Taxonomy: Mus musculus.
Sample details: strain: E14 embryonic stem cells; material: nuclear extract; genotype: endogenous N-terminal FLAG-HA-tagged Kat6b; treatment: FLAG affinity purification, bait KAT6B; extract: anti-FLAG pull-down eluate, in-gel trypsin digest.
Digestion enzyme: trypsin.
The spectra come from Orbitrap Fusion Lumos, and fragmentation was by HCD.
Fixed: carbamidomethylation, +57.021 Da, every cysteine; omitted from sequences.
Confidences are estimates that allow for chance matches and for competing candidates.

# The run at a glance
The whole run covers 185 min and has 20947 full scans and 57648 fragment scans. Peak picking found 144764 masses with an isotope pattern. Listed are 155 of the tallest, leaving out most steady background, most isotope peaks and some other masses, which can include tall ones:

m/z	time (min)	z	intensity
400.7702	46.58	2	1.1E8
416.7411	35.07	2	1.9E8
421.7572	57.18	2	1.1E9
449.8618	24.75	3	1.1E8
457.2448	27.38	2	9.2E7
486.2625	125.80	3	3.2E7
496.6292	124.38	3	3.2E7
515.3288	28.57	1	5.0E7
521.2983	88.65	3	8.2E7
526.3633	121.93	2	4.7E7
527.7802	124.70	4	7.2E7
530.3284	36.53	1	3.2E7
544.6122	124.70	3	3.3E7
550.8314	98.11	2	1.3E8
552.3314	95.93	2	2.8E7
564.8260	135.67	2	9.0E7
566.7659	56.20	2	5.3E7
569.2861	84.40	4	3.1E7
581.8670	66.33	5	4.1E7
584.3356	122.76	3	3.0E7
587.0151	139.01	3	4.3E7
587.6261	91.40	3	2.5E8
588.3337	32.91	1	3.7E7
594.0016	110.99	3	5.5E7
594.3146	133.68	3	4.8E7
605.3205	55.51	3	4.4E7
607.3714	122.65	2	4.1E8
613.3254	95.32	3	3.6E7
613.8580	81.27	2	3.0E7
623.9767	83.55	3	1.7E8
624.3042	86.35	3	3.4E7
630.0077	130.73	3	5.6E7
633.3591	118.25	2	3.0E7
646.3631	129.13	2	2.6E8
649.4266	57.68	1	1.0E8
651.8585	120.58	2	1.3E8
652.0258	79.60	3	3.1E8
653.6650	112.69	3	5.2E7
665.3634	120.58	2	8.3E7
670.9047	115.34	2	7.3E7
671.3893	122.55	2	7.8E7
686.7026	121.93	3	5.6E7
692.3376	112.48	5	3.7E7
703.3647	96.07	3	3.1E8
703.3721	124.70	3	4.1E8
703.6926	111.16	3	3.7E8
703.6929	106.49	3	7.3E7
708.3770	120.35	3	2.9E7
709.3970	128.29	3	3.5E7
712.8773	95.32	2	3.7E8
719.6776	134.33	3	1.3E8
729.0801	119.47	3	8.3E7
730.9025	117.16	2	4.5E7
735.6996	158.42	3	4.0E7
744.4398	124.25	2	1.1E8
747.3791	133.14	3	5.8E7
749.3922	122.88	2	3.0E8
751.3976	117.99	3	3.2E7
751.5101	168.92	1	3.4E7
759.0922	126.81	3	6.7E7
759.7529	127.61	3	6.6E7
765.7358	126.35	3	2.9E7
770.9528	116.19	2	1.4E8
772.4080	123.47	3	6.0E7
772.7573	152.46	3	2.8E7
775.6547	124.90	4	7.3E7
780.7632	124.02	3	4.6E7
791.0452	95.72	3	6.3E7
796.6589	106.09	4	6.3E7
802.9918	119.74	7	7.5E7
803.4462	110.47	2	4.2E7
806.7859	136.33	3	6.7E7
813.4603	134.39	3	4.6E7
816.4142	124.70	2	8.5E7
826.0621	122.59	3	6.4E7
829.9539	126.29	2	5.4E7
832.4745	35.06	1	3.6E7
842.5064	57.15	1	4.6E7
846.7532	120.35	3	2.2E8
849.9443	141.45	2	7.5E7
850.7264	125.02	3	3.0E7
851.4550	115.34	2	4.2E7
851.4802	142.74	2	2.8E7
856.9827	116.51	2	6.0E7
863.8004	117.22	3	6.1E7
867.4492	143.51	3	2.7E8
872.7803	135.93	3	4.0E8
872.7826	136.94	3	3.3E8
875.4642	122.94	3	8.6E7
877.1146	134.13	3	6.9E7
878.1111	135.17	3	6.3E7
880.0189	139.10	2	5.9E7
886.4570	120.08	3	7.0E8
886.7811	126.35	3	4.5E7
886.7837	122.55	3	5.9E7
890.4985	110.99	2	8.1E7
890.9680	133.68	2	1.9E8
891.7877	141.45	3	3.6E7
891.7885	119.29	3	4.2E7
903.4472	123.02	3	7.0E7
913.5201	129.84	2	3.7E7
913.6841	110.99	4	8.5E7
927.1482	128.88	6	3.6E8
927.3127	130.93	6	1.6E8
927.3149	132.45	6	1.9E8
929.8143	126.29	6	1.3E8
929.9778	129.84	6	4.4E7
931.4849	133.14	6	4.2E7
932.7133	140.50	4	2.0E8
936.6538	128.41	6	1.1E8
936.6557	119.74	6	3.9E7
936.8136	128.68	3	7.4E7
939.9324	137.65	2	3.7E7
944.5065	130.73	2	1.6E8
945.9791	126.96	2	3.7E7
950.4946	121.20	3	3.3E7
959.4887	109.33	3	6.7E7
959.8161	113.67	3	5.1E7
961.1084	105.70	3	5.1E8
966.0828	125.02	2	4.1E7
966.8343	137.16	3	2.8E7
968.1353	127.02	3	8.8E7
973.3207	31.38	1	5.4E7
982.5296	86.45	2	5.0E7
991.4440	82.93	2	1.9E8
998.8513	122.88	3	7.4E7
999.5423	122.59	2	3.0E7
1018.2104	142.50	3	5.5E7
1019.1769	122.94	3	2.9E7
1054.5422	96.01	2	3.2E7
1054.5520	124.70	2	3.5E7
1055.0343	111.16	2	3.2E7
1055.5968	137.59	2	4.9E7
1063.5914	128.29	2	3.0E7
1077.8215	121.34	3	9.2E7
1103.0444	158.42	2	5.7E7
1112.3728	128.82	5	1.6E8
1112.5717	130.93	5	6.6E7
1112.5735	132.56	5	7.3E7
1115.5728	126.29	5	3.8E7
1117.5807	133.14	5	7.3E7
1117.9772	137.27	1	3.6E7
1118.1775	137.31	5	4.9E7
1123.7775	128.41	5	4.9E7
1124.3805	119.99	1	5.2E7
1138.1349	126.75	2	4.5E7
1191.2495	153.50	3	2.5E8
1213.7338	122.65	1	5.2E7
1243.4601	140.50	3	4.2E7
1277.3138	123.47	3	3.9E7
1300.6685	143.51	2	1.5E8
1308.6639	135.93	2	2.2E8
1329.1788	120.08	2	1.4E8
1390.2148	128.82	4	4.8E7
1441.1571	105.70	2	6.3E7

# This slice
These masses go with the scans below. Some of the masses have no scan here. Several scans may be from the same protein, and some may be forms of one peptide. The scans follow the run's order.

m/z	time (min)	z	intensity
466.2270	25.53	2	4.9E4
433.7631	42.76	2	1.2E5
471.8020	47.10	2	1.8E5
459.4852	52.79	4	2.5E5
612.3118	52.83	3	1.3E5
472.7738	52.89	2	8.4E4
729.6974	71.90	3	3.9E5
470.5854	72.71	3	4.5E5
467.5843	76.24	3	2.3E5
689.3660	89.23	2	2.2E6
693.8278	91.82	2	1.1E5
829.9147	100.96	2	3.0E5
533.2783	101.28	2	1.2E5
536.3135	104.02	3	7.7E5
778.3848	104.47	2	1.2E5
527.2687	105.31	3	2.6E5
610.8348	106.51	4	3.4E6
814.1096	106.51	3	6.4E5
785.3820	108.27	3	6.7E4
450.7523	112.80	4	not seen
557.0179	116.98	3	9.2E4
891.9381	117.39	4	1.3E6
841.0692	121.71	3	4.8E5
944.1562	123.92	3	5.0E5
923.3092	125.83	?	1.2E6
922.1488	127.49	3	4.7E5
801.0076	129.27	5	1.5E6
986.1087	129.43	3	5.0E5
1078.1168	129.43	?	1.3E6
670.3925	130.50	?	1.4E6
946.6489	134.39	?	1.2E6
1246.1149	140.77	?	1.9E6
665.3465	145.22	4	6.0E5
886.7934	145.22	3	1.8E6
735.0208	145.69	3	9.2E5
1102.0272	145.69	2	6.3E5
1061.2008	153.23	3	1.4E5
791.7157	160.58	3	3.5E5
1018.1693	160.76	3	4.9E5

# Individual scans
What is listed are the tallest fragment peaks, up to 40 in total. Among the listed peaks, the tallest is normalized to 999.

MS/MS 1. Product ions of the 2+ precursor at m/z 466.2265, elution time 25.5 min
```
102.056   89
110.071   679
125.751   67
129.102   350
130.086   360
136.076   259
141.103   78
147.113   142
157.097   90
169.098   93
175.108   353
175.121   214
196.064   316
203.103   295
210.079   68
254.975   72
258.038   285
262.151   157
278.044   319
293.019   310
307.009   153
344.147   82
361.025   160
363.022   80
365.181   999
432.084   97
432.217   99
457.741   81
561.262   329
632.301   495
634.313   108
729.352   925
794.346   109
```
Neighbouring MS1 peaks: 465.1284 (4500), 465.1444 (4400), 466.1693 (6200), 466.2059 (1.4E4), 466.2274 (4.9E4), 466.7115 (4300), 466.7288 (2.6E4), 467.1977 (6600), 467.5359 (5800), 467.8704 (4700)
Plausible peptides: {"TTPAEQER": 0.99}
Annotated peaks: 175.121 y1, 432.217 y3, 561.262 y4, 632.301 y5, 729.352 y6, 365.181 y6^2+, 203.103 b2, 175.108 a2, 141.103 int. PA-CO, 169.098 int. PA, 102.056 imm(E)

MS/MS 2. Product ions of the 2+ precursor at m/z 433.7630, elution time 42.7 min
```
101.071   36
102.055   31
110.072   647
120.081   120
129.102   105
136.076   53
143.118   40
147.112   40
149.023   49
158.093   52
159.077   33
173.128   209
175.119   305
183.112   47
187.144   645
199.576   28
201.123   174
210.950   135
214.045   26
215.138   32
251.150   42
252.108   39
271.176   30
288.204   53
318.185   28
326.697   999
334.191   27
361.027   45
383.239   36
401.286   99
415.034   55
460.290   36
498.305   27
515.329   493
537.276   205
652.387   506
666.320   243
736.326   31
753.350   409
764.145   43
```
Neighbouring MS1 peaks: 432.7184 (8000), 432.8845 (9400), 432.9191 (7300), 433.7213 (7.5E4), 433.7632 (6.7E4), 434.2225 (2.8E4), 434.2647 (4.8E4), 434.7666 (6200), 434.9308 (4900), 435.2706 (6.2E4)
Plausible peptides: {"TLHNLLR": 0.99}
Annotated peaks: 175.119 y1, 288.204 y2, 401.286 y3, 515.329 y4, 652.387 y5, 326.697 y5^2+, 383.239 y6^2+, 215.138 b2, 158.093 y1-NH3, 271.176 y2-NH3, 498.305 y4-NH3, 318.185 y5-NH3^2+, 187.144 a2, 251.150 int. LH, 252.108 int. HN, 110.072 imm(H)

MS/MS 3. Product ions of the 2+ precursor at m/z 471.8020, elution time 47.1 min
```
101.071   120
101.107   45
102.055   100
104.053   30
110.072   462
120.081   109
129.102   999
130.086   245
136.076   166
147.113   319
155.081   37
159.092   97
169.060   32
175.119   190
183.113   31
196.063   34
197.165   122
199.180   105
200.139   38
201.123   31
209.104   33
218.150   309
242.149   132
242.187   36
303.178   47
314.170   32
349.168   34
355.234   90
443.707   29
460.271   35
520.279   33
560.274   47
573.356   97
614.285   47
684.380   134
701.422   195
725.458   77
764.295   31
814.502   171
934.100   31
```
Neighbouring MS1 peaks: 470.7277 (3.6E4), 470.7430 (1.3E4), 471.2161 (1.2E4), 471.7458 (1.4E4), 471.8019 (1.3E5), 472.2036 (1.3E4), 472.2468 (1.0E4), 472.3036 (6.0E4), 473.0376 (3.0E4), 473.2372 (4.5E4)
Plausible peptides: {"KIQLLEAK": 0.99}
Annotated peaks: 147.113 y1, 218.150 y2, 460.271 y4, 573.356 y5, 701.422 y6, 814.502 y7, 242.187 b2, 725.458 b6, 129.102 y1-H2O, 130.086 y1-NH3, 200.139 y2-H2O, 201.123 y2-NH3, 684.380 y6-NH3, 101.107 a1, 314.170 int. LEA, 355.234 int. IQL, 101.071 imm(Q), 102.055 imm(E)

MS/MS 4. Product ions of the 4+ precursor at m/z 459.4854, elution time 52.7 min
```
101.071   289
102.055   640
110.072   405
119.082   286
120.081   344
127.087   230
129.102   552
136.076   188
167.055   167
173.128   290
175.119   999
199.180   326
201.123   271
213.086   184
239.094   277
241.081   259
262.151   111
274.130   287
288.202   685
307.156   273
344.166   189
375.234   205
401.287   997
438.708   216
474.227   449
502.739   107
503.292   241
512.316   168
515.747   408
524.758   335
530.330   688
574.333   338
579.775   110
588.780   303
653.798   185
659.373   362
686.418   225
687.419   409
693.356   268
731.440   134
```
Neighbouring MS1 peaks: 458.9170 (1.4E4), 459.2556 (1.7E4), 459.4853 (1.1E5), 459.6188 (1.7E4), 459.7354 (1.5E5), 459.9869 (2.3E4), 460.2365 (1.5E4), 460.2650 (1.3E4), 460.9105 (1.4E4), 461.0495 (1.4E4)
Plausible peptides: {"GPHCERPLTQEELLR": 0.99}
Annotated peaks: 175.119 y1, 288.202 y2, 401.287 y3, 530.330 y4, 659.373 y5, 474.227 b8^2+, 524.758 b9^2+, 588.780 b10^2+, 512.316 y4-H2O, 274.130 b3-H2O, 515.747 b9-H2O^2+, 579.775 b10-H2O^2+, 127.087 a2, 101.071 imm(Q), 102.055 imm(E), 110.072 imm(H)

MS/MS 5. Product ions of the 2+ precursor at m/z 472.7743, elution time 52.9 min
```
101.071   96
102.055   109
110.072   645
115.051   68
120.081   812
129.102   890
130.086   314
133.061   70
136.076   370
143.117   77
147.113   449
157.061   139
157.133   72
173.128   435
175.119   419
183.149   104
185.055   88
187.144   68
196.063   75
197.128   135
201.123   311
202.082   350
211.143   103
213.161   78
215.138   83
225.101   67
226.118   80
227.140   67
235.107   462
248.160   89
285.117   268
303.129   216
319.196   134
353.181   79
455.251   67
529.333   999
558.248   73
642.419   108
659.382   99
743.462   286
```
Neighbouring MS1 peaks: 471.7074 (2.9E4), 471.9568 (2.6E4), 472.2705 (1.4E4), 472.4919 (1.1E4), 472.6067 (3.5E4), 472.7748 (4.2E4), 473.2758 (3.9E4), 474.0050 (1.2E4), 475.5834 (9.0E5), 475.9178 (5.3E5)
Plausible peptides: {"SNTLPLATK": 0.99}
Annotated peaks: 147.113 y1, 248.160 y2, 319.196 y3, 529.333 y5, 642.419 y6, 743.462 y7, 202.082 b2, 303.129 b3, 129.102 y1-H2O, 130.086 y1-NH3, 185.055 b2-NH3, 285.117 b3-H2O

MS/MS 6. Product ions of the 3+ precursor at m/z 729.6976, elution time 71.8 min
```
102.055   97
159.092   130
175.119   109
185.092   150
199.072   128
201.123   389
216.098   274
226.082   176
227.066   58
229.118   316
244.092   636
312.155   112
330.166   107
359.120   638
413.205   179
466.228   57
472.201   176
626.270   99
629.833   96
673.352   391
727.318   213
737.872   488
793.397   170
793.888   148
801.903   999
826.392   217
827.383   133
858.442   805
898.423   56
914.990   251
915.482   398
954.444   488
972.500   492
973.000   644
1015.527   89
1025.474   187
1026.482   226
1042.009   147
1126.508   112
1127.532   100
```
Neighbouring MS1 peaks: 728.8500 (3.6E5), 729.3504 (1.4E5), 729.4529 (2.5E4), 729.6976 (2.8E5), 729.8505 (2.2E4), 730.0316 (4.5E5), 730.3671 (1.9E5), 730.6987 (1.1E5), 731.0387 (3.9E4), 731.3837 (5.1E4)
Plausible peptides: {"NEDLLQESSRPGQAYQVPR": 0.99}
Annotated peaks: 175.119 y1, 1015.527 y9, 629.833 y11^2+, 673.352 y12^2+, 737.872 y13^2+, 801.903 y14^2+, 858.442 y15^2+, 914.990 y16^2+, 972.500 y17^2+, 244.092 b2, 359.120 b3, 472.201 b4, 793.397 y14-NH3^2+, 226.082 b2-H2O, 227.066 b2-NH3, 216.098 a2, 201.123 int. DL-CO, 229.118 int. DL, 102.055 imm(E), 973.000 y17^2+ M+1

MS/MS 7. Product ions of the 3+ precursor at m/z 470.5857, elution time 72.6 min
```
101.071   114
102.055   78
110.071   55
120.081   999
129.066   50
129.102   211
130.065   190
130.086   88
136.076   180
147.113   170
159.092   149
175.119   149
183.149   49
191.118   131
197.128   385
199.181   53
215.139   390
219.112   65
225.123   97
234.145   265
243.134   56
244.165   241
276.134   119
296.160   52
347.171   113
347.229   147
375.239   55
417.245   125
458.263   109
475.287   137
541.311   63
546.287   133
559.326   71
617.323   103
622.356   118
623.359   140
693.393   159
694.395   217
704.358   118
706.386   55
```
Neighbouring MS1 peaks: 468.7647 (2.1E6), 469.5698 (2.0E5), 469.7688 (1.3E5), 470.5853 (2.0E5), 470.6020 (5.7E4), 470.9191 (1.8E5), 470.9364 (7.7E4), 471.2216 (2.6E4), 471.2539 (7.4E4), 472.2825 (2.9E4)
Plausible peptides: {"KFVPSFSAEIER": 0.99}
Annotated peaks: 175.119 y1, 417.245 y3, 546.287 y4, 617.323 y5, 704.358 y6, 375.239 b3, 559.326 b5, 706.386 b6, 541.311 b5-H2O, 102.055 imm(E), 120.081 imm(F)

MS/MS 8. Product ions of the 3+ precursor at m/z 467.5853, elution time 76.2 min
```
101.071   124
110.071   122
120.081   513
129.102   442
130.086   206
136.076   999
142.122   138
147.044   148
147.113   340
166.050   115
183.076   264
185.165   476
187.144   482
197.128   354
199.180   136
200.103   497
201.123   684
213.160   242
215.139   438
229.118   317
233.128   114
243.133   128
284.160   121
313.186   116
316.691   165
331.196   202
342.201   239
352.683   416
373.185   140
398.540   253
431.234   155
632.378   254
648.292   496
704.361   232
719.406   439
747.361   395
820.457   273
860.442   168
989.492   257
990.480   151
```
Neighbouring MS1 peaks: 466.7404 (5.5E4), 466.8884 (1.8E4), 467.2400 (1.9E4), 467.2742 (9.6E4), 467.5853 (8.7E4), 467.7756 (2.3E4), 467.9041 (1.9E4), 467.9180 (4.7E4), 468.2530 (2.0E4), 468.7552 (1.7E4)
Plausible peptides: {"AQLVEIVGCHFK": 0.90}
Annotated peaks: 147.113 y1, 431.234 y3, 648.292 y5, 747.361 y6, 860.442 y7, 989.492 y8, 200.103 b2, 313.186 b3, 129.102 y1-H2O, 130.086 y1-NH3, 183.076 b2-NH3, 342.201 int. LVE, 101.071 imm(Q), 110.071 imm(H), 120.081 imm(F)

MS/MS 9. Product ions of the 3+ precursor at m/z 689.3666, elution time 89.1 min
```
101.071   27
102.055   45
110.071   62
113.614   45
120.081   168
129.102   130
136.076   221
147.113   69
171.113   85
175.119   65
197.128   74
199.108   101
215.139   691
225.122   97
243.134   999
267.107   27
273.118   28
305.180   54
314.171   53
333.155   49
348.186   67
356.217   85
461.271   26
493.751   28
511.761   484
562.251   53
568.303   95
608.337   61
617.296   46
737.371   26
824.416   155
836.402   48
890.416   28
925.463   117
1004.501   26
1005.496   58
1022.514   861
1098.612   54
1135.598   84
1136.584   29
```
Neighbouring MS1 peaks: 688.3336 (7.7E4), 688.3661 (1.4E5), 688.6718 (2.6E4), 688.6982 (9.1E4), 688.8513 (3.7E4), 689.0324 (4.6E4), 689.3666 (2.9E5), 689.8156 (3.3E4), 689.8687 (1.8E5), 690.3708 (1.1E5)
Plausible peptides: unassigned
Seems to contain ions of: EIIPTSEFINSK (2+, m/z 689.37): 147.113 y1, 243.134 b2, 348.186 y3, 356.217 b3, 461.271 y4, 608.337 y5, 824.416 y7, 925.463 y8, 1022.514 y9, 1135.598 y10

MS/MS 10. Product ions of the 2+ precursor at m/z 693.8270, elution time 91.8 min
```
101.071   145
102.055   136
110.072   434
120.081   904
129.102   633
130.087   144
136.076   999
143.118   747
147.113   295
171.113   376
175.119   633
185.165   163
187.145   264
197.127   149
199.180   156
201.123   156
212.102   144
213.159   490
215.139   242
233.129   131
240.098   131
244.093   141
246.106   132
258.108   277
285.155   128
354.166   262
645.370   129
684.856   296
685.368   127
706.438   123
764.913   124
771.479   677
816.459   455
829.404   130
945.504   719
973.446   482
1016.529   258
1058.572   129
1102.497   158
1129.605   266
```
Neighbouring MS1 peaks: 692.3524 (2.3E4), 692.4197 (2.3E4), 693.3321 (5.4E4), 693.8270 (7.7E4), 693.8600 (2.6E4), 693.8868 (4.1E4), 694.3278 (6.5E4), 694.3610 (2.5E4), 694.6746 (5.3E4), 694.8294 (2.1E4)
Plausible peptides: {"GINEGSCFSFLR": 0.90}
Annotated peaks: 175.119 y1, 829.404 y6, 973.446 y8, 1102.497 y9, 171.113 b2, 285.155 b3, 143.118 a2, 102.055 imm(E), 120.081 imm(F)

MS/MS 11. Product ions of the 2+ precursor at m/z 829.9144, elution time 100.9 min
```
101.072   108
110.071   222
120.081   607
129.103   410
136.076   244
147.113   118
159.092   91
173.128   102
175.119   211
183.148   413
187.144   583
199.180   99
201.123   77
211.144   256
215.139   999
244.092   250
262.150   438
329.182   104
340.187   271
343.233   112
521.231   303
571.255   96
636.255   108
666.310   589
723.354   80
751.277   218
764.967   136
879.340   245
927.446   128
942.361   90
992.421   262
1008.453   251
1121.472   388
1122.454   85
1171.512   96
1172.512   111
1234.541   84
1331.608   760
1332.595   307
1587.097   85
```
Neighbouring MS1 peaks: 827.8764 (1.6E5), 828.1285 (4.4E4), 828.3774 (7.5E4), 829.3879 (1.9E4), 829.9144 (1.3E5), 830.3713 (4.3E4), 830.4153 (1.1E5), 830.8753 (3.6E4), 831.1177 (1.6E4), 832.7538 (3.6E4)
Plausible peptides: {"TLLPLELQDDGSDSR": 0.99}
Annotated peaks: 175.119 y1, 262.150 y2, 521.231 y5, 636.255 y6, 751.277 y7, 879.340 y8, 992.421 y9, 1121.472 y10, 1234.541 y11, 1331.608 y12, 666.310 y12^2+, 215.139 b2, 187.144 a2, 183.148 int. LP-CO, 211.144 int. LP, 244.092 int. QD, 340.187 int. PLE, 101.072 imm(Q)

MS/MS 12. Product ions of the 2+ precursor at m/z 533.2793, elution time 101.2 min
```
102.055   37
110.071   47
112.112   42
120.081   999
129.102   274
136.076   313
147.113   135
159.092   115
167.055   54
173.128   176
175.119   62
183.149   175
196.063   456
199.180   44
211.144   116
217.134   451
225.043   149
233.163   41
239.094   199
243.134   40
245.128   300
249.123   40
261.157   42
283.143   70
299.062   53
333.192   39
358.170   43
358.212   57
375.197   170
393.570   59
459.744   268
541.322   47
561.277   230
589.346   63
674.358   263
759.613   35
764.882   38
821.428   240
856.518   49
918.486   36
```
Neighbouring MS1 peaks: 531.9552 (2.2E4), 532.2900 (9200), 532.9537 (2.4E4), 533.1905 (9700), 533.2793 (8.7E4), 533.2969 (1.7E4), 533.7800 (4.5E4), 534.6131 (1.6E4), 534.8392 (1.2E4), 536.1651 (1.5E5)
Plausible peptides: {"FPFLWNNK": 0.99}
Annotated peaks: 147.113 y1, 261.157 y2, 375.197 y3, 561.277 y4, 674.358 y5, 821.428 y6, 918.486 y7, 459.744 y7^2+, 245.128 b2, 129.102 y1-H2O, 358.170 y3-NH3, 217.134 a2, 358.212 int. PFL, 120.081 imm(F), 159.092 imm(W)

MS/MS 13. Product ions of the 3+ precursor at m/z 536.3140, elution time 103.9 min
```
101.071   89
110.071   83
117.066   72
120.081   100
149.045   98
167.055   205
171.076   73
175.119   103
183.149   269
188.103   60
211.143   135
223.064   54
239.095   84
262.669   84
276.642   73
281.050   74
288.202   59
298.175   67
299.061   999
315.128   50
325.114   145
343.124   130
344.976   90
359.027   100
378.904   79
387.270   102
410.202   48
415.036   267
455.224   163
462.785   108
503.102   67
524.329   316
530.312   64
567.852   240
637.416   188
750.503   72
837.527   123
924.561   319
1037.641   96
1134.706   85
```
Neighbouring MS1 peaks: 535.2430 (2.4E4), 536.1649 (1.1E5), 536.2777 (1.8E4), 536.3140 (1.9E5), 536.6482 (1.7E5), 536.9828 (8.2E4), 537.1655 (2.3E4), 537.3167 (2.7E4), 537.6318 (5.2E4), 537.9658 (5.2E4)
Plausible peptides: {"QSGSLPLSSLIHVLR": 0.99}
Annotated peaks: 175.119 y1, 288.202 y2, 387.270 y3, 524.329 y4, 262.669 y4^2+, 637.416 y5, 750.503 y6, 837.527 y7, 924.561 y8, 462.785 y8^2+, 1037.641 y9, 1134.706 y10, 567.852 y10^2+, 343.124 b4-NH3, 455.224 b5-H2O, 101.071 a1, 188.103 a2, 530.312 precursor-H2O^3+, 183.149 int. LP-CO, 211.143 int. LP, 298.175 int. SLP, 110.071 imm(H)

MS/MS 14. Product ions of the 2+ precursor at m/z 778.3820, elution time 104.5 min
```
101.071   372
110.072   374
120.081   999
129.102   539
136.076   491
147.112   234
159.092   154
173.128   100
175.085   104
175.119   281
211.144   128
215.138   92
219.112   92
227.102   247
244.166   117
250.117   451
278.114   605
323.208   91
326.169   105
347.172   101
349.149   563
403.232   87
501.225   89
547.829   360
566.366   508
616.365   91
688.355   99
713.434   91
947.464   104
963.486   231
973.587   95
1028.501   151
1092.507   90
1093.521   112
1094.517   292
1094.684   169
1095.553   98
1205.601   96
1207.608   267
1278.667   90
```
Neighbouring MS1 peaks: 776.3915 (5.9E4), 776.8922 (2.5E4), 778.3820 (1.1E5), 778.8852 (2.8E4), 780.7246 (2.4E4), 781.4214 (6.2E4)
Plausible peptides: {"NYAIFSEDLENLK": 0.99}
Annotated peaks: 147.112 y1, 616.365 y5, 947.464 y8, 1094.517 y9, 1207.608 y10, 1278.667 y11, 278.114 b2, 349.149 b3, 129.102 y1-H2O, 250.117 a2, 120.081 imm(F), 136.076 imm(Y)

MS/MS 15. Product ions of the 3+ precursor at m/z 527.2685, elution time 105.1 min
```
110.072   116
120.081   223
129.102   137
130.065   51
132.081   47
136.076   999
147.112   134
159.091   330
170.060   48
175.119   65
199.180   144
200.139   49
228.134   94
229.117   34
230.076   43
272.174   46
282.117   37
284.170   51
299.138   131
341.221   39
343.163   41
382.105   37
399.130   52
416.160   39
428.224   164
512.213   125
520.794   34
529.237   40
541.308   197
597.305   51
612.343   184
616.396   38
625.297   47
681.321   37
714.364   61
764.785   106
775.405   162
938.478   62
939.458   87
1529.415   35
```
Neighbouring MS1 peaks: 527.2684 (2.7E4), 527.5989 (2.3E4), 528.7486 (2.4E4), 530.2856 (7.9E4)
Plausible peptides: {"WDNLIYYALSGHK": 0.99}
Annotated peaks: 147.112 y1, 284.170 y2, 428.224 y4, 541.308 y5, 612.343 y6, 775.405 y7, 938.478 y8, 416.160 b3, 529.237 b4, 129.102 y1-H2O, 399.130 b3-NH3, 512.213 b4-NH3, 625.297 b5-NH3, 200.139 int. NL-CO, 228.134 int. NL, 230.076 int. DN, 282.117 int. SGH, 343.163 int. DNL, 110.072 imm(H), 136.076 imm(Y), 159.091 imm(W)

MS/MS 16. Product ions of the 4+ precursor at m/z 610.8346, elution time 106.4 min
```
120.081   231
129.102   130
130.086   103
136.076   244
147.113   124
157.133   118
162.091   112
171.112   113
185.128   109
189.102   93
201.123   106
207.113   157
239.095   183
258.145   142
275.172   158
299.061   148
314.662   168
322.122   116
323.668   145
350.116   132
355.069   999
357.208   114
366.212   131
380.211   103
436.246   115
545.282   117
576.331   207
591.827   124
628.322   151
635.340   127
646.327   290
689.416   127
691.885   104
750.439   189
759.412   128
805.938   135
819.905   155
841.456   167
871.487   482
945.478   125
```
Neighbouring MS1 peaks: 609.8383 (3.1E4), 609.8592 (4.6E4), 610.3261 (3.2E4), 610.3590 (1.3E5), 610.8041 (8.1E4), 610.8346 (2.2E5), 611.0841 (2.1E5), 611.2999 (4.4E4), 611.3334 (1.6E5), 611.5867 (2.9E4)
Plausible peptides: {"YRPQTLADLISHQDILSTIQK": 0.99}
Annotated peaks: 147.113 y1, 275.172 y2, 576.331 y5, 689.416 y6, 591.827 y10^2+, 635.340 y11^2+, 691.885 y12^2+, 805.938 y14^2+, 841.456 y15^2+, 545.282 b4, 646.327 b5, 323.668 b5^2+, 759.412 b6, 380.211 b6^2+, 945.478 b8, 819.905 b14^2+, 129.102 y1-H2O, 130.086 y1-NH3, 258.145 y2-NH3, 628.322 b5-H2O, 314.662 b5-H2O^2+, 157.133 int. LA-CO, 185.128 int. LA, 201.123 int. IS, 136.076 imm(Y)

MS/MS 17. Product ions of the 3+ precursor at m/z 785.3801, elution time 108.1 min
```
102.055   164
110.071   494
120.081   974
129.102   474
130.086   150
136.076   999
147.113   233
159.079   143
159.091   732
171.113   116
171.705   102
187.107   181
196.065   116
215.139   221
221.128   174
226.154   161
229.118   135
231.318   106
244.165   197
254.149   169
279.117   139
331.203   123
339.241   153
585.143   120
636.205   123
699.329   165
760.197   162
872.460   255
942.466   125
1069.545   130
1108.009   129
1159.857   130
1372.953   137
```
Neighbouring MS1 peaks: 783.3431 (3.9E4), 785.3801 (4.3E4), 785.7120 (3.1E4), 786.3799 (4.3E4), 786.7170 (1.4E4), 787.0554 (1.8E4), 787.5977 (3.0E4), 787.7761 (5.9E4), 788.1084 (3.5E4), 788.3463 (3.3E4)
Plausible peptides: {"KKSQDQWDGVGPLPDCAEPPK picked at isotope +2": 0.55, "TFDPSLKPKYAKCDQCGNPK": 0.15}
Annotated peaks, taking the likeliest candidate: 147.113 y1, 244.165 y2, 171.113 y3^2+, 129.102 b2^2+, 130.086 y1-NH3, 226.154 y2-H2O, 254.149 int. VGP, 102.055 imm(E), 159.091 imm(W)

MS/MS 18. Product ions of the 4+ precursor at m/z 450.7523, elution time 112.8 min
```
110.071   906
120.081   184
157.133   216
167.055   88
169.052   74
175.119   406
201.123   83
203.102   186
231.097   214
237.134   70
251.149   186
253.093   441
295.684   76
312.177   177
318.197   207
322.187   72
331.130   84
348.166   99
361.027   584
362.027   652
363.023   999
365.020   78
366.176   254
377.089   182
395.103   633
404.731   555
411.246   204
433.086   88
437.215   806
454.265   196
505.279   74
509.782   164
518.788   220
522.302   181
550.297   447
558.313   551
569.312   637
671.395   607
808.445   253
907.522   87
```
Plausible peptides: {"ALHDILTEVHLFVHR": 0.99}
Annotated peaks: 175.119 y1, 312.177 y2, 411.246 y3, 558.313 y4, 671.395 y5, 808.445 y6, 404.731 y6^2+, 907.522 y7, 454.265 y7^2+, 518.788 y8^2+, 569.312 y9^2+, 322.187 b3, 437.215 b4, 550.297 b5, 509.782 y8-H2O^2+, 157.133 a2, 522.302 a5, 203.102 int. TE-CO, 231.097 int. TE, 237.134 int. VH, 251.149 int. LH, 253.093 int. HD, 366.176 int. LHD, 110.071 imm(H), 120.081 imm(F)

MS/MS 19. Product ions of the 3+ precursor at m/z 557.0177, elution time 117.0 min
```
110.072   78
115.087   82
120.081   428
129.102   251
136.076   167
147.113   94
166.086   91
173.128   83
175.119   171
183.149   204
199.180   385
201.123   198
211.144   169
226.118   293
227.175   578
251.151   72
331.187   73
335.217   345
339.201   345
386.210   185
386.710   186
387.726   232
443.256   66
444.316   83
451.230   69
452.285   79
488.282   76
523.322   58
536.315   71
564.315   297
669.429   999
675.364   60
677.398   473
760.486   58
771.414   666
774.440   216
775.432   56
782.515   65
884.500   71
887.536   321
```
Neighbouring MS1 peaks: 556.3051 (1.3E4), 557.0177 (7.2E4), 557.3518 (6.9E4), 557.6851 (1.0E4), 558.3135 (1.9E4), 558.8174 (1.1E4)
Plausible peptides: {"LAEHLIPLLPQLLAK": 0.99}
Annotated peaks: 147.113 y1, 444.316 y4, 669.429 y6, 335.217 y6^2+, 782.515 y7, 451.230 b4, 226.118 b4^2+, 564.315 b5, 677.398 b6, 339.201 b6^2+, 387.726 b7^2+, 887.536 b8, 129.102 y1-H2O, 201.123 y2-NH3, 536.315 a5, 183.149 int. IP-CO, 199.180 int. LI-CO, 211.144 int. IP, 227.175 int. LI, 251.151 int. HL, 452.285 int. LLPQ, 523.322 int. PQLLA, 110.072 imm(H)

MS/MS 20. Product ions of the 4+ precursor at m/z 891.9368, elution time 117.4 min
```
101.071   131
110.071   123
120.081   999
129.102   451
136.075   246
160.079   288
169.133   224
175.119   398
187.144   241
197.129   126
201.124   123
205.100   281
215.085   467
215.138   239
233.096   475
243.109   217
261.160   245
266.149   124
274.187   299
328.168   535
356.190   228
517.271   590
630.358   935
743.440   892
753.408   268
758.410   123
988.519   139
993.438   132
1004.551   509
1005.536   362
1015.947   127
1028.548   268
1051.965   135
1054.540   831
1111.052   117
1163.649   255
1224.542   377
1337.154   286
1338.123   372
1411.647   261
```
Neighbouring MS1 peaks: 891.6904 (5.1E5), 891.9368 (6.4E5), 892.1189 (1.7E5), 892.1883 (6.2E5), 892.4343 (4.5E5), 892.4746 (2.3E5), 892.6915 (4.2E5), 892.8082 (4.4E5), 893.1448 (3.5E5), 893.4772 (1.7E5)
Plausible peptides: no reliable match

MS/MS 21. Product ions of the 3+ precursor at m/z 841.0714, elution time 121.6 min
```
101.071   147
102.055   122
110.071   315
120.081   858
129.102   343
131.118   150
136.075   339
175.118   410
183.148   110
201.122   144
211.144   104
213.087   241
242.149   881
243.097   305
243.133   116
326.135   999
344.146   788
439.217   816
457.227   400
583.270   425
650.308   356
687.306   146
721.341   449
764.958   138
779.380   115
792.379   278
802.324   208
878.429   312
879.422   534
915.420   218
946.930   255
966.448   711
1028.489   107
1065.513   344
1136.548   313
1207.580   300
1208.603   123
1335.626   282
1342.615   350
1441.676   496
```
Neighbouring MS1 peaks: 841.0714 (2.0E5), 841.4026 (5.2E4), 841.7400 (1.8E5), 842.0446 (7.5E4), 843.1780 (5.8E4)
Plausible peptides: {"(ac)-AETLSGLGDASAAGAAAVSSAASETGTR": 0.90}
Annotated peaks: 175.118 y1, 650.308 y6, 721.341 y7, 792.379 y8, 879.422 y9, 966.448 y10, 1065.513 y11, 1136.548 y12, 1207.580 y13, 1335.626 y15, 243.097 b2, 344.146 b3, 457.227 b4, 326.135 b3-H2O, 439.217 b4-H2O, 583.270 b6-H2O, 201.122 int. LS, 242.149 int. AAV, 102.055 imm(E)

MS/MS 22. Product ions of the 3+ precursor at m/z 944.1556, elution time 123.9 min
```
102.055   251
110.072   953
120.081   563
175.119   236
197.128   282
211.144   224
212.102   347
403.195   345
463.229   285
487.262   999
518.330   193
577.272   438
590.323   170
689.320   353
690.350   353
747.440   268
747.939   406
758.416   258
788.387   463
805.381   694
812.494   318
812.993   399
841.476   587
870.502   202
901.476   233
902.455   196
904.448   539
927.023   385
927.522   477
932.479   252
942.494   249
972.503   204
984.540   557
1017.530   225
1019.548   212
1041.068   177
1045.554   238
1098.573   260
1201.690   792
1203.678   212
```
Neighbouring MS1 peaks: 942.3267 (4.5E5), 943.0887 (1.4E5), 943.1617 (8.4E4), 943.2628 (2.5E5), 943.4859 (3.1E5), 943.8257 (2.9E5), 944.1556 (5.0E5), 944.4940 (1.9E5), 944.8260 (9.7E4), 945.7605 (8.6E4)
Plausible peptides: unknown

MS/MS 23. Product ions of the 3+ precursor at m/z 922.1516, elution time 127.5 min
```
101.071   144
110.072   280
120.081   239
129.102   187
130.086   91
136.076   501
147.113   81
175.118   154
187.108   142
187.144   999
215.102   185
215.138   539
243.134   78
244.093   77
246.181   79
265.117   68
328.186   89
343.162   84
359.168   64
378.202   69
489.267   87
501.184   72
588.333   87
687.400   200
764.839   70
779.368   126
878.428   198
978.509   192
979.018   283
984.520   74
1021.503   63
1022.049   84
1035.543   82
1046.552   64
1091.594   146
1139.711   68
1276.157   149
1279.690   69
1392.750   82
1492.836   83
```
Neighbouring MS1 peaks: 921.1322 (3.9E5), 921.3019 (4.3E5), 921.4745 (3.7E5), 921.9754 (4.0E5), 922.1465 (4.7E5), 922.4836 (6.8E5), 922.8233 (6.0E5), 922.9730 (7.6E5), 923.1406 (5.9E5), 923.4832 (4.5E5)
Plausible peptides: {"TLYTQDAPFHVVITSYQLVVQDVK": 0.90}
Annotated peaks: 147.113 y1, 246.181 y2, 489.267 y4, 588.333 y5, 687.400 y6, 1091.594 y9, 1279.690 y11, 1392.750 y12, 1022.049 y18^2+, 215.138 b2, 378.202 b3, 129.102 y1-H2O, 130.086 y1-NH3, 187.144 a2, 187.108 int. DV-CO, 215.102 int. DV, 244.093 int. QD, 265.117 int. YT, 343.162 int. VQD, 101.071 imm(Q), 110.072 imm(H), 120.081 imm(F), 136.076 imm(Y)

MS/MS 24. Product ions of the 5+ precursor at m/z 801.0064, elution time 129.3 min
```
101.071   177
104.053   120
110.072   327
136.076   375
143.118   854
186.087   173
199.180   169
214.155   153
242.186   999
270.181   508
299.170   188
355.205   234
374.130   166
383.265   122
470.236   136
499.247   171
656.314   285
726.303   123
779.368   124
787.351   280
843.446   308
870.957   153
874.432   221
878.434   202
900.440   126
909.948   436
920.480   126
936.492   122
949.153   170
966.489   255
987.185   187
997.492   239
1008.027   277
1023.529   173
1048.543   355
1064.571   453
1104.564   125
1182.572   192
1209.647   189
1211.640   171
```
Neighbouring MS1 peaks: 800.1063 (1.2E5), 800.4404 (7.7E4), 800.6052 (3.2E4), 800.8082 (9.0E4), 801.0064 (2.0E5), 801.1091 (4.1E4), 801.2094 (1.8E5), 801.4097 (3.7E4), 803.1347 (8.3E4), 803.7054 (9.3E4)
Plausible peptides: {"GDNSQQILGQLSSLHN(deam)VYLIASIDHLNAPLMWDHAK picked at isotope +1": 0.30, "GDNSQQILGQLSSLHNVYLIASIDHLNAPLMWDHAK picked at isotope +2": 0.30, "GDNSQQ(deam)ILGQLSSLHNVYLIASIDHLNAPLMWDHAK picked at isotope +1": 0.10, "GDNSQ(deam)QILGQLSSLHNVYLIASIDHLNAPLMWDHAK picked at isotope +1": 0.05}
Annotated peaks, taking the likeliest candidate: 355.205 y3, 470.236 y4, 656.314 y5, 787.351 y6, 900.440 y7, 997.492 y8, 499.247 y8^2+, 1182.572 y10, 874.432 y15^2+, 909.948 y16^2+, 966.489 y17^2+, 1104.564 y19^2+, 920.480 y24^3+, 987.185 y26^3+, 1209.647 y32^3+, 374.130 b4, 726.303 b7-NH3, 186.087 int. GQ, 299.170 int. LGQ, 101.071 imm(Q), 104.053 imm(M), 110.072 imm(H), 136.076 imm(Y)

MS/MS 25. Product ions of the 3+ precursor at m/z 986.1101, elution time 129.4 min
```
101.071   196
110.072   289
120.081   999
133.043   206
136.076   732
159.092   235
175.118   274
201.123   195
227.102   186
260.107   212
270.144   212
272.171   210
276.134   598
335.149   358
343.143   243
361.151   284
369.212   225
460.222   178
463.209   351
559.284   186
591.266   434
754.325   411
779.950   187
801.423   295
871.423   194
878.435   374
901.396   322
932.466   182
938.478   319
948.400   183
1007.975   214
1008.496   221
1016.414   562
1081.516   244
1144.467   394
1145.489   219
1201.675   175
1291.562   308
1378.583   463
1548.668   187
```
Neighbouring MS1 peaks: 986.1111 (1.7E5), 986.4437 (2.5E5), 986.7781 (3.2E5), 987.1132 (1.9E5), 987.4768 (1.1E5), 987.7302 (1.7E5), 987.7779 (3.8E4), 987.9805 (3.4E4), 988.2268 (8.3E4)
Plausible peptides: {"FQLDNQDSPSYIGLSFQDFYQQCR": 0.99}
Annotated peaks: 175.118 y1, 335.149 y2, 463.209 y3, 591.266 y4, 754.325 y5, 901.396 y6, 1016.414 y7, 1144.467 y8, 1291.562 y9, 1378.583 y10, 1548.668 y12, 276.134 b2, 948.400 b8, 201.123 int. LS, 101.071 imm(Q), 120.081 imm(F), 133.043 imm(C(cam)), 136.076 imm(Y)

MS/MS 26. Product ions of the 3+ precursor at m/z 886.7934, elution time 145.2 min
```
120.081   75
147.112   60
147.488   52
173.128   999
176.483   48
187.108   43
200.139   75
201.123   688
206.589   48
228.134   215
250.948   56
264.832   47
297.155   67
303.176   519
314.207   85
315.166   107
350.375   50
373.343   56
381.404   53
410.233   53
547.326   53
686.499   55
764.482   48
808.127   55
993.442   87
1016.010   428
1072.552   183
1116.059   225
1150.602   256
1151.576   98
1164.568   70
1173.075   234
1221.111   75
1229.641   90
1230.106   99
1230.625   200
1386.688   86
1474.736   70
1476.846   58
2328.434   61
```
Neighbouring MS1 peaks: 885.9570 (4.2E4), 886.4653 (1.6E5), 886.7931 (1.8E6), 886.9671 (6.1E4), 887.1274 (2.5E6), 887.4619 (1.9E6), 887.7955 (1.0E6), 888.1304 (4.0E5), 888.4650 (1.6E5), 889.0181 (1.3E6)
Plausible peptides: {"SILNSITEDVLSHVGTFQSVLDQR": 0.90}
Annotated peaks: 303.176 y2, 1150.602 y10, 1386.688 y12, 1016.010 y18^2+, 1116.059 y20^2+, 1173.075 y21^2+, 1229.641 y22^2+, 201.123 b2, 314.207 b3, 1072.552 b10, 1164.568 y21-NH3^2+, 1221.111 y22-NH3^2+, 410.233 b4-H2O, 173.128 a2, 187.108 int. SV, 200.139 int. LN-CO, 228.134 int. LN, 297.155 int. LNS-H2O, 315.166 int. LNS, 120.081 imm(F)

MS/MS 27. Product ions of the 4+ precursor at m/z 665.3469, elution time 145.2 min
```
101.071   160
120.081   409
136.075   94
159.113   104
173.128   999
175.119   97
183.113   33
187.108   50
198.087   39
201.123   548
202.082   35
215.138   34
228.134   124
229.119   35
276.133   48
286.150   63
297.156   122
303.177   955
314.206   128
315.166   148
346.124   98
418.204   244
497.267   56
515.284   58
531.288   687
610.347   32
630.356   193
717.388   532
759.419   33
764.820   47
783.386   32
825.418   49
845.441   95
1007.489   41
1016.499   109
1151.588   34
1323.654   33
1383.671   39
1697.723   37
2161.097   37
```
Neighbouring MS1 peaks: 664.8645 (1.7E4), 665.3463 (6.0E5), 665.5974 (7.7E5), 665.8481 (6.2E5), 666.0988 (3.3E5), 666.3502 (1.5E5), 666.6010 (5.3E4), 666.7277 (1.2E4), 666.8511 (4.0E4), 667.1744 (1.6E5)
The same neutral mass as scan 26, in a different charge state and at about the same time. Shared peaks include that scan's b2, b3 and y2.
Plausible peptides: {"SILNSITEDVLSHVGTFQSVLDQR": 0.90}
Annotated peaks: 175.119 y1, 303.177 y2, 418.204 y3, 531.288 y4, 630.356 y5, 717.388 y6, 845.441 y7, 201.123 b2, 314.206 b3, 515.284 b5, 286.150 y2-NH3, 1007.489 y18-NH3^2+, 183.113 b2-H2O, 497.267 b5-H2O, 825.418 b16-NH3^2+, 173.128 a2, 159.113 int. SV-CO, 187.108 int. SV, 202.082 int. NS, 215.138 int. IT, 228.134 int. LN, 229.119 int. LD, 276.133 int. FQ, 297.156 int. LNS-H2O, 315.166 int. LNS, 346.124 int. TED, 101.071 imm(Q), 120.081 imm(F)

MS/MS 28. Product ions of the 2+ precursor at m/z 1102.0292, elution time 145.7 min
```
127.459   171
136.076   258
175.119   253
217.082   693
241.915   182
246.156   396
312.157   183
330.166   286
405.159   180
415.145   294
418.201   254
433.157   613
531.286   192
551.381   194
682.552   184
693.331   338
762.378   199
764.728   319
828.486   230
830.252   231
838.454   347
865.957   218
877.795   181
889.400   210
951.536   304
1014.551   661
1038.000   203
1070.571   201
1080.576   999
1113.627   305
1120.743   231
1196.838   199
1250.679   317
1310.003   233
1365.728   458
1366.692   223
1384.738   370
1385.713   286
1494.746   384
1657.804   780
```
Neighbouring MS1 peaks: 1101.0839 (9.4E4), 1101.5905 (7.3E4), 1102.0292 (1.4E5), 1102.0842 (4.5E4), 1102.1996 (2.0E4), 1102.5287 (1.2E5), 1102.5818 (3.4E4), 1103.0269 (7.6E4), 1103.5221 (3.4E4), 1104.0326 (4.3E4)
Plausible peptides: {"TDSEIYEDAVELQQFFIR": 0.99}
Annotated peaks: 175.119 y1, 838.454 y6, 951.536 y7, 1080.576 y8, 1250.679 y10, 1365.728 y11, 1494.746 y12, 1657.804 y13, 217.082 b2, 433.157 b4, 415.145 b4-H2O, 405.159 a4, 312.157 int. SEI-H2O, 330.166 int. SEI, 136.076 imm(Y)
Likely also present: VLSTSTDLEAAVADALLLGDAR (2+, m/z 1101.08): 246.156 y2, 418.201 y4, 531.286 y5, 828.486 y8, 1014.551 y10, 1113.627 y11, 1384.738 y14

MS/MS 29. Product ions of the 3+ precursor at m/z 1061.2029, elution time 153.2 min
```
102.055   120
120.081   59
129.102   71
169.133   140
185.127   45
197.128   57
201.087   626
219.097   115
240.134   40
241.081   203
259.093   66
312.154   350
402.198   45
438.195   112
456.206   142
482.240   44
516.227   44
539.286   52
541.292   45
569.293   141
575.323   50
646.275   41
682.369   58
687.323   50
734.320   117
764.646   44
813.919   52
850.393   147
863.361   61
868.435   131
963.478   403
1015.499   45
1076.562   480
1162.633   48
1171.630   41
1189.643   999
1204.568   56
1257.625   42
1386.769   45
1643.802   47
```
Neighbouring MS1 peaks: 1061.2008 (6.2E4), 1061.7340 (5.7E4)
Plausible peptides: {"KGTDGVEYLLIPVDSGILADFLEKEEEEA picked at isotope +2": 0.90}
Annotated peaks: 219.097 y2, 734.320 y6, 863.361 y7, 402.198 b4, 850.393 b8, 963.478 b9, 482.240 b9^2+, 1076.562 b10, 1189.643 b11, 201.087 y2-H2O, 1171.630 b11-H2O, 813.919 b16-H2O^2+, 169.133 int. PV-CO, 185.127 int. LA, 197.128 int. PV, 241.081 int. EE-H2O, 259.093 int. EE, 312.154 int. PVD, 456.206 int. PVDSG, 516.227 int. EKEE, 569.293 int. PVDSGI, 102.055 imm(E), 120.081 imm(F)

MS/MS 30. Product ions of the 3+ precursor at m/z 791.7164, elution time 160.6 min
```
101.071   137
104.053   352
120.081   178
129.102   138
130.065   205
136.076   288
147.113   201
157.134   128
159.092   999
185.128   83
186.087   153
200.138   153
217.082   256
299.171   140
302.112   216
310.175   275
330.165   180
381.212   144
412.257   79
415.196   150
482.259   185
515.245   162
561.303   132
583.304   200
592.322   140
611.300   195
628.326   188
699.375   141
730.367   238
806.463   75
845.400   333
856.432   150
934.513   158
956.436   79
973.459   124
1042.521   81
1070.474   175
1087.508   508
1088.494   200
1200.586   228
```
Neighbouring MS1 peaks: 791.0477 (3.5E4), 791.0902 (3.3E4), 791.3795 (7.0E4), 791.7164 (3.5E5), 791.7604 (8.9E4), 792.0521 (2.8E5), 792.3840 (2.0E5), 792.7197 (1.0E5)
Plausible peptides: {"TDIANILDWMLNQDFTTAYK": 0.99}
Annotated peaks: 147.113 y1, 310.175 y2, 381.212 y3, 482.259 y4, 583.304 y5, 730.367 y6, 845.400 y7, 973.459 y8, 1087.508 y9, 1200.586 y10, 217.082 b2, 330.165 b3, 515.245 b5, 628.326 b6, 856.432 b8, 1042.521 b9, 129.102 y1-H2O, 956.436 y8-NH3, 1070.474 y9-NH3, 611.300 b6-NH3, 157.134 int. IA-CO, 185.128 int. IA, 186.087 int. AN, 299.171 int. IAN, 302.112 int. DW, 412.257 int. IANI, 415.196 int. LDW, 101.071 imm(Q), 104.053 imm(M), 120.081 imm(F), 136.076 imm(Y), 159.092 imm(W)

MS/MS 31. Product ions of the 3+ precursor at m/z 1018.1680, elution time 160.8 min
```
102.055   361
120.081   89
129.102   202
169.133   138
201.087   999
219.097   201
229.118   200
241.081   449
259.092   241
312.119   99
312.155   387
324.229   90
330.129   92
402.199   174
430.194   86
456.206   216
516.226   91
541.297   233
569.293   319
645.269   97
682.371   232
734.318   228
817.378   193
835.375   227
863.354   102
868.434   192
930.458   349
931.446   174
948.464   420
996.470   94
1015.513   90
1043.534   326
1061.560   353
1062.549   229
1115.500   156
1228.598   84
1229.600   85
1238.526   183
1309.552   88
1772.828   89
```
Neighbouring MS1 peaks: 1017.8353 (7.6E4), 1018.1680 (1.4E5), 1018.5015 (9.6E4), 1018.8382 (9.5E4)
Plausible peptides: {"GTDGVEYLLIPVDSGILADFLEKEEEEA picked at isotope +1": 0.90}
Annotated peaks: 219.097 y2, 734.318 y6, 863.354 y7, 1238.526 y10, 430.194 b5, 835.375 b8, 948.464 b9, 1061.560 b10, 201.087 y2-H2O, 330.129 y3-H2O, 817.378 b8-H2O, 930.458 b9-H2O, 1043.534 b10-H2O, 402.199 a5, 229.118 int. VE, 241.081 int. EE-H2O, 259.092 int. EE, 312.155 int. PVD, 324.229 int. LIP, 456.206 int. PVDSG, 516.226 int. EKEE, 569.293 int. PVDSGI, 102.055 imm(E), 120.081 imm(F)

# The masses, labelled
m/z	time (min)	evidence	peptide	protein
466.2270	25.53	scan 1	TTPAEQER	Pwp2
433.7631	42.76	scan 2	TLHNLLR	Orc2
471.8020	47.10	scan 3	KIQLLEAK	Pbrm1
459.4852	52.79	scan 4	GPHCERPLTQEELLR	Vps72
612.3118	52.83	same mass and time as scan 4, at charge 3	GPHCERPLTQEELLR	Vps72
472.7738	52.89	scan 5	SNTLPLATK	Pwp2
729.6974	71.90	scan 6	NEDLLQESSRPGQAYQVPR	Nsun5
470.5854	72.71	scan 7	KFVPSFSAEIER	Orc2
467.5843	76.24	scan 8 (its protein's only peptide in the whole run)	AQLVEIVGCHFK	Sap30 (rests on one peptide)
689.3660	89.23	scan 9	unassigned	-
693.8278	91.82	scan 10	GINEGSCFSFLR	Ino80
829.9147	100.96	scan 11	TLLPLELQDDGSDSR	Vps72
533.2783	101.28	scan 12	FPFLWNNK	Anapc4
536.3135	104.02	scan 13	QSGSLPLSSLIHVLR	Orc2
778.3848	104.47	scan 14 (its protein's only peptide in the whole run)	NYAIFSEDLENLK	Mterf3 (rests on one peptide)
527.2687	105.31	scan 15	WDNLIYYALSGHK	Pwp2
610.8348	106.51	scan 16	YRPQTLADLISHQDILSTIQK	Rfc5
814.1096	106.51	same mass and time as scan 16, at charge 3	YRPQTLADLISHQDILSTIQK	Rfc5
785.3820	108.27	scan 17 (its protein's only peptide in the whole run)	KKSQDQWDGVGPLPDCAEPPK picked at isotope +2 (uncertain)	Ctnnd2, if the peptide is right (rests on one peptide)
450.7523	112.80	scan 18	ALHDILTEVHLFVHR	Rfc5
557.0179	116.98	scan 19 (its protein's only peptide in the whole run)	LAEHLIPLLPQLLAK	Stag3 (rests on one peptide)
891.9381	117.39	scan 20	unassigned	-
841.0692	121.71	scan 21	(ac)-AETLSGLGDASAAGAAAVSSAASETGTR	Safb
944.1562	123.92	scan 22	unassigned	-
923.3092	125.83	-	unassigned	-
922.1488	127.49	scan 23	TLYTQDAPFHVVITSYQLVVQDVK	Ino80
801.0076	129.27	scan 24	GDNSQQILGQLSSLHN(deam)VYLIASIDHLNAPLMWDHAK picked at isotope +1 (only a guess)	Orc2, if the peptide is right
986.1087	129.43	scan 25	FQLDNQDSPSYIGLSFQDFYQQCR	Orc2
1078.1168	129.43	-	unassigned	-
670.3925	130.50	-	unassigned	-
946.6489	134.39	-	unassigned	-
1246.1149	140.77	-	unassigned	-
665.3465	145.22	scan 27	SILNSITEDVLSHVGTFQSVLDQR	Orc2
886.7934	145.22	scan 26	SILNSITEDVLSHVGTFQSVLDQR	Orc2
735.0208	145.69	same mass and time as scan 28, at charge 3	TDSEIYEDAVELQQFFIR	Pbrm1
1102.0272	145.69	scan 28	TDSEIYEDAVELQQFFIR	Pbrm1
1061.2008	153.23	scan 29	KGTDGVEYLLIPVDSGILADFLEKEEEEA picked at isotope +2	Orc2
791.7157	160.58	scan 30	TDIANILDWMLNQDFTTAYK	Rfc5
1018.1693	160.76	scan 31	GTDGVEYLLIPVDSGILADFLEKEEEEA picked at isotope +1	Orc2

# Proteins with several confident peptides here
- Scans 1, 5 and 15: 3 peptides of Periodic tryptophan protein 2 homolog (Pwp2, Q8BU03). These scans cover residues 47-55, 176-188 and 261-268 of its 919 residues.
- Scans 2, 7, 13, 25, 26, 27, 29 and 31: 7 peptides of Origin recognition complex subunit 2 (Orc2, Q60862). These scans cover residues 270-288, 349-372, 467-481, 497-520 and 548-576 of its 576 residues. Scan 24 may belong here too.
- Scans 3 and 28: 2 peptides of Protein polybromo-1 (Pbrm1, Q8BSQ9). These scans cover residues 857-874 and 1308-1315 of its 1634 residues.
- Scans 4 and 11: 2 peptides of Vacuolar protein sorting-associated protein 72 homolog (Vps72, Q62481). These scans cover residues 116-130 and 160-174 of its 368 residues.
- Scans 10 and 23: 2 peptides of Chromatin-remodeling ATPase INO80 (Ino80, Q6ZPV2). These scans cover residues 618-641 and 884-895 of its 1559 residues.
- Scans 16, 18 and 30: 3 peptides of Replication factor C subunit 5 (Rfc5, Q9D0F6). These scans cover residues 25-45, 244-263 and 275-289 of its 339 residues.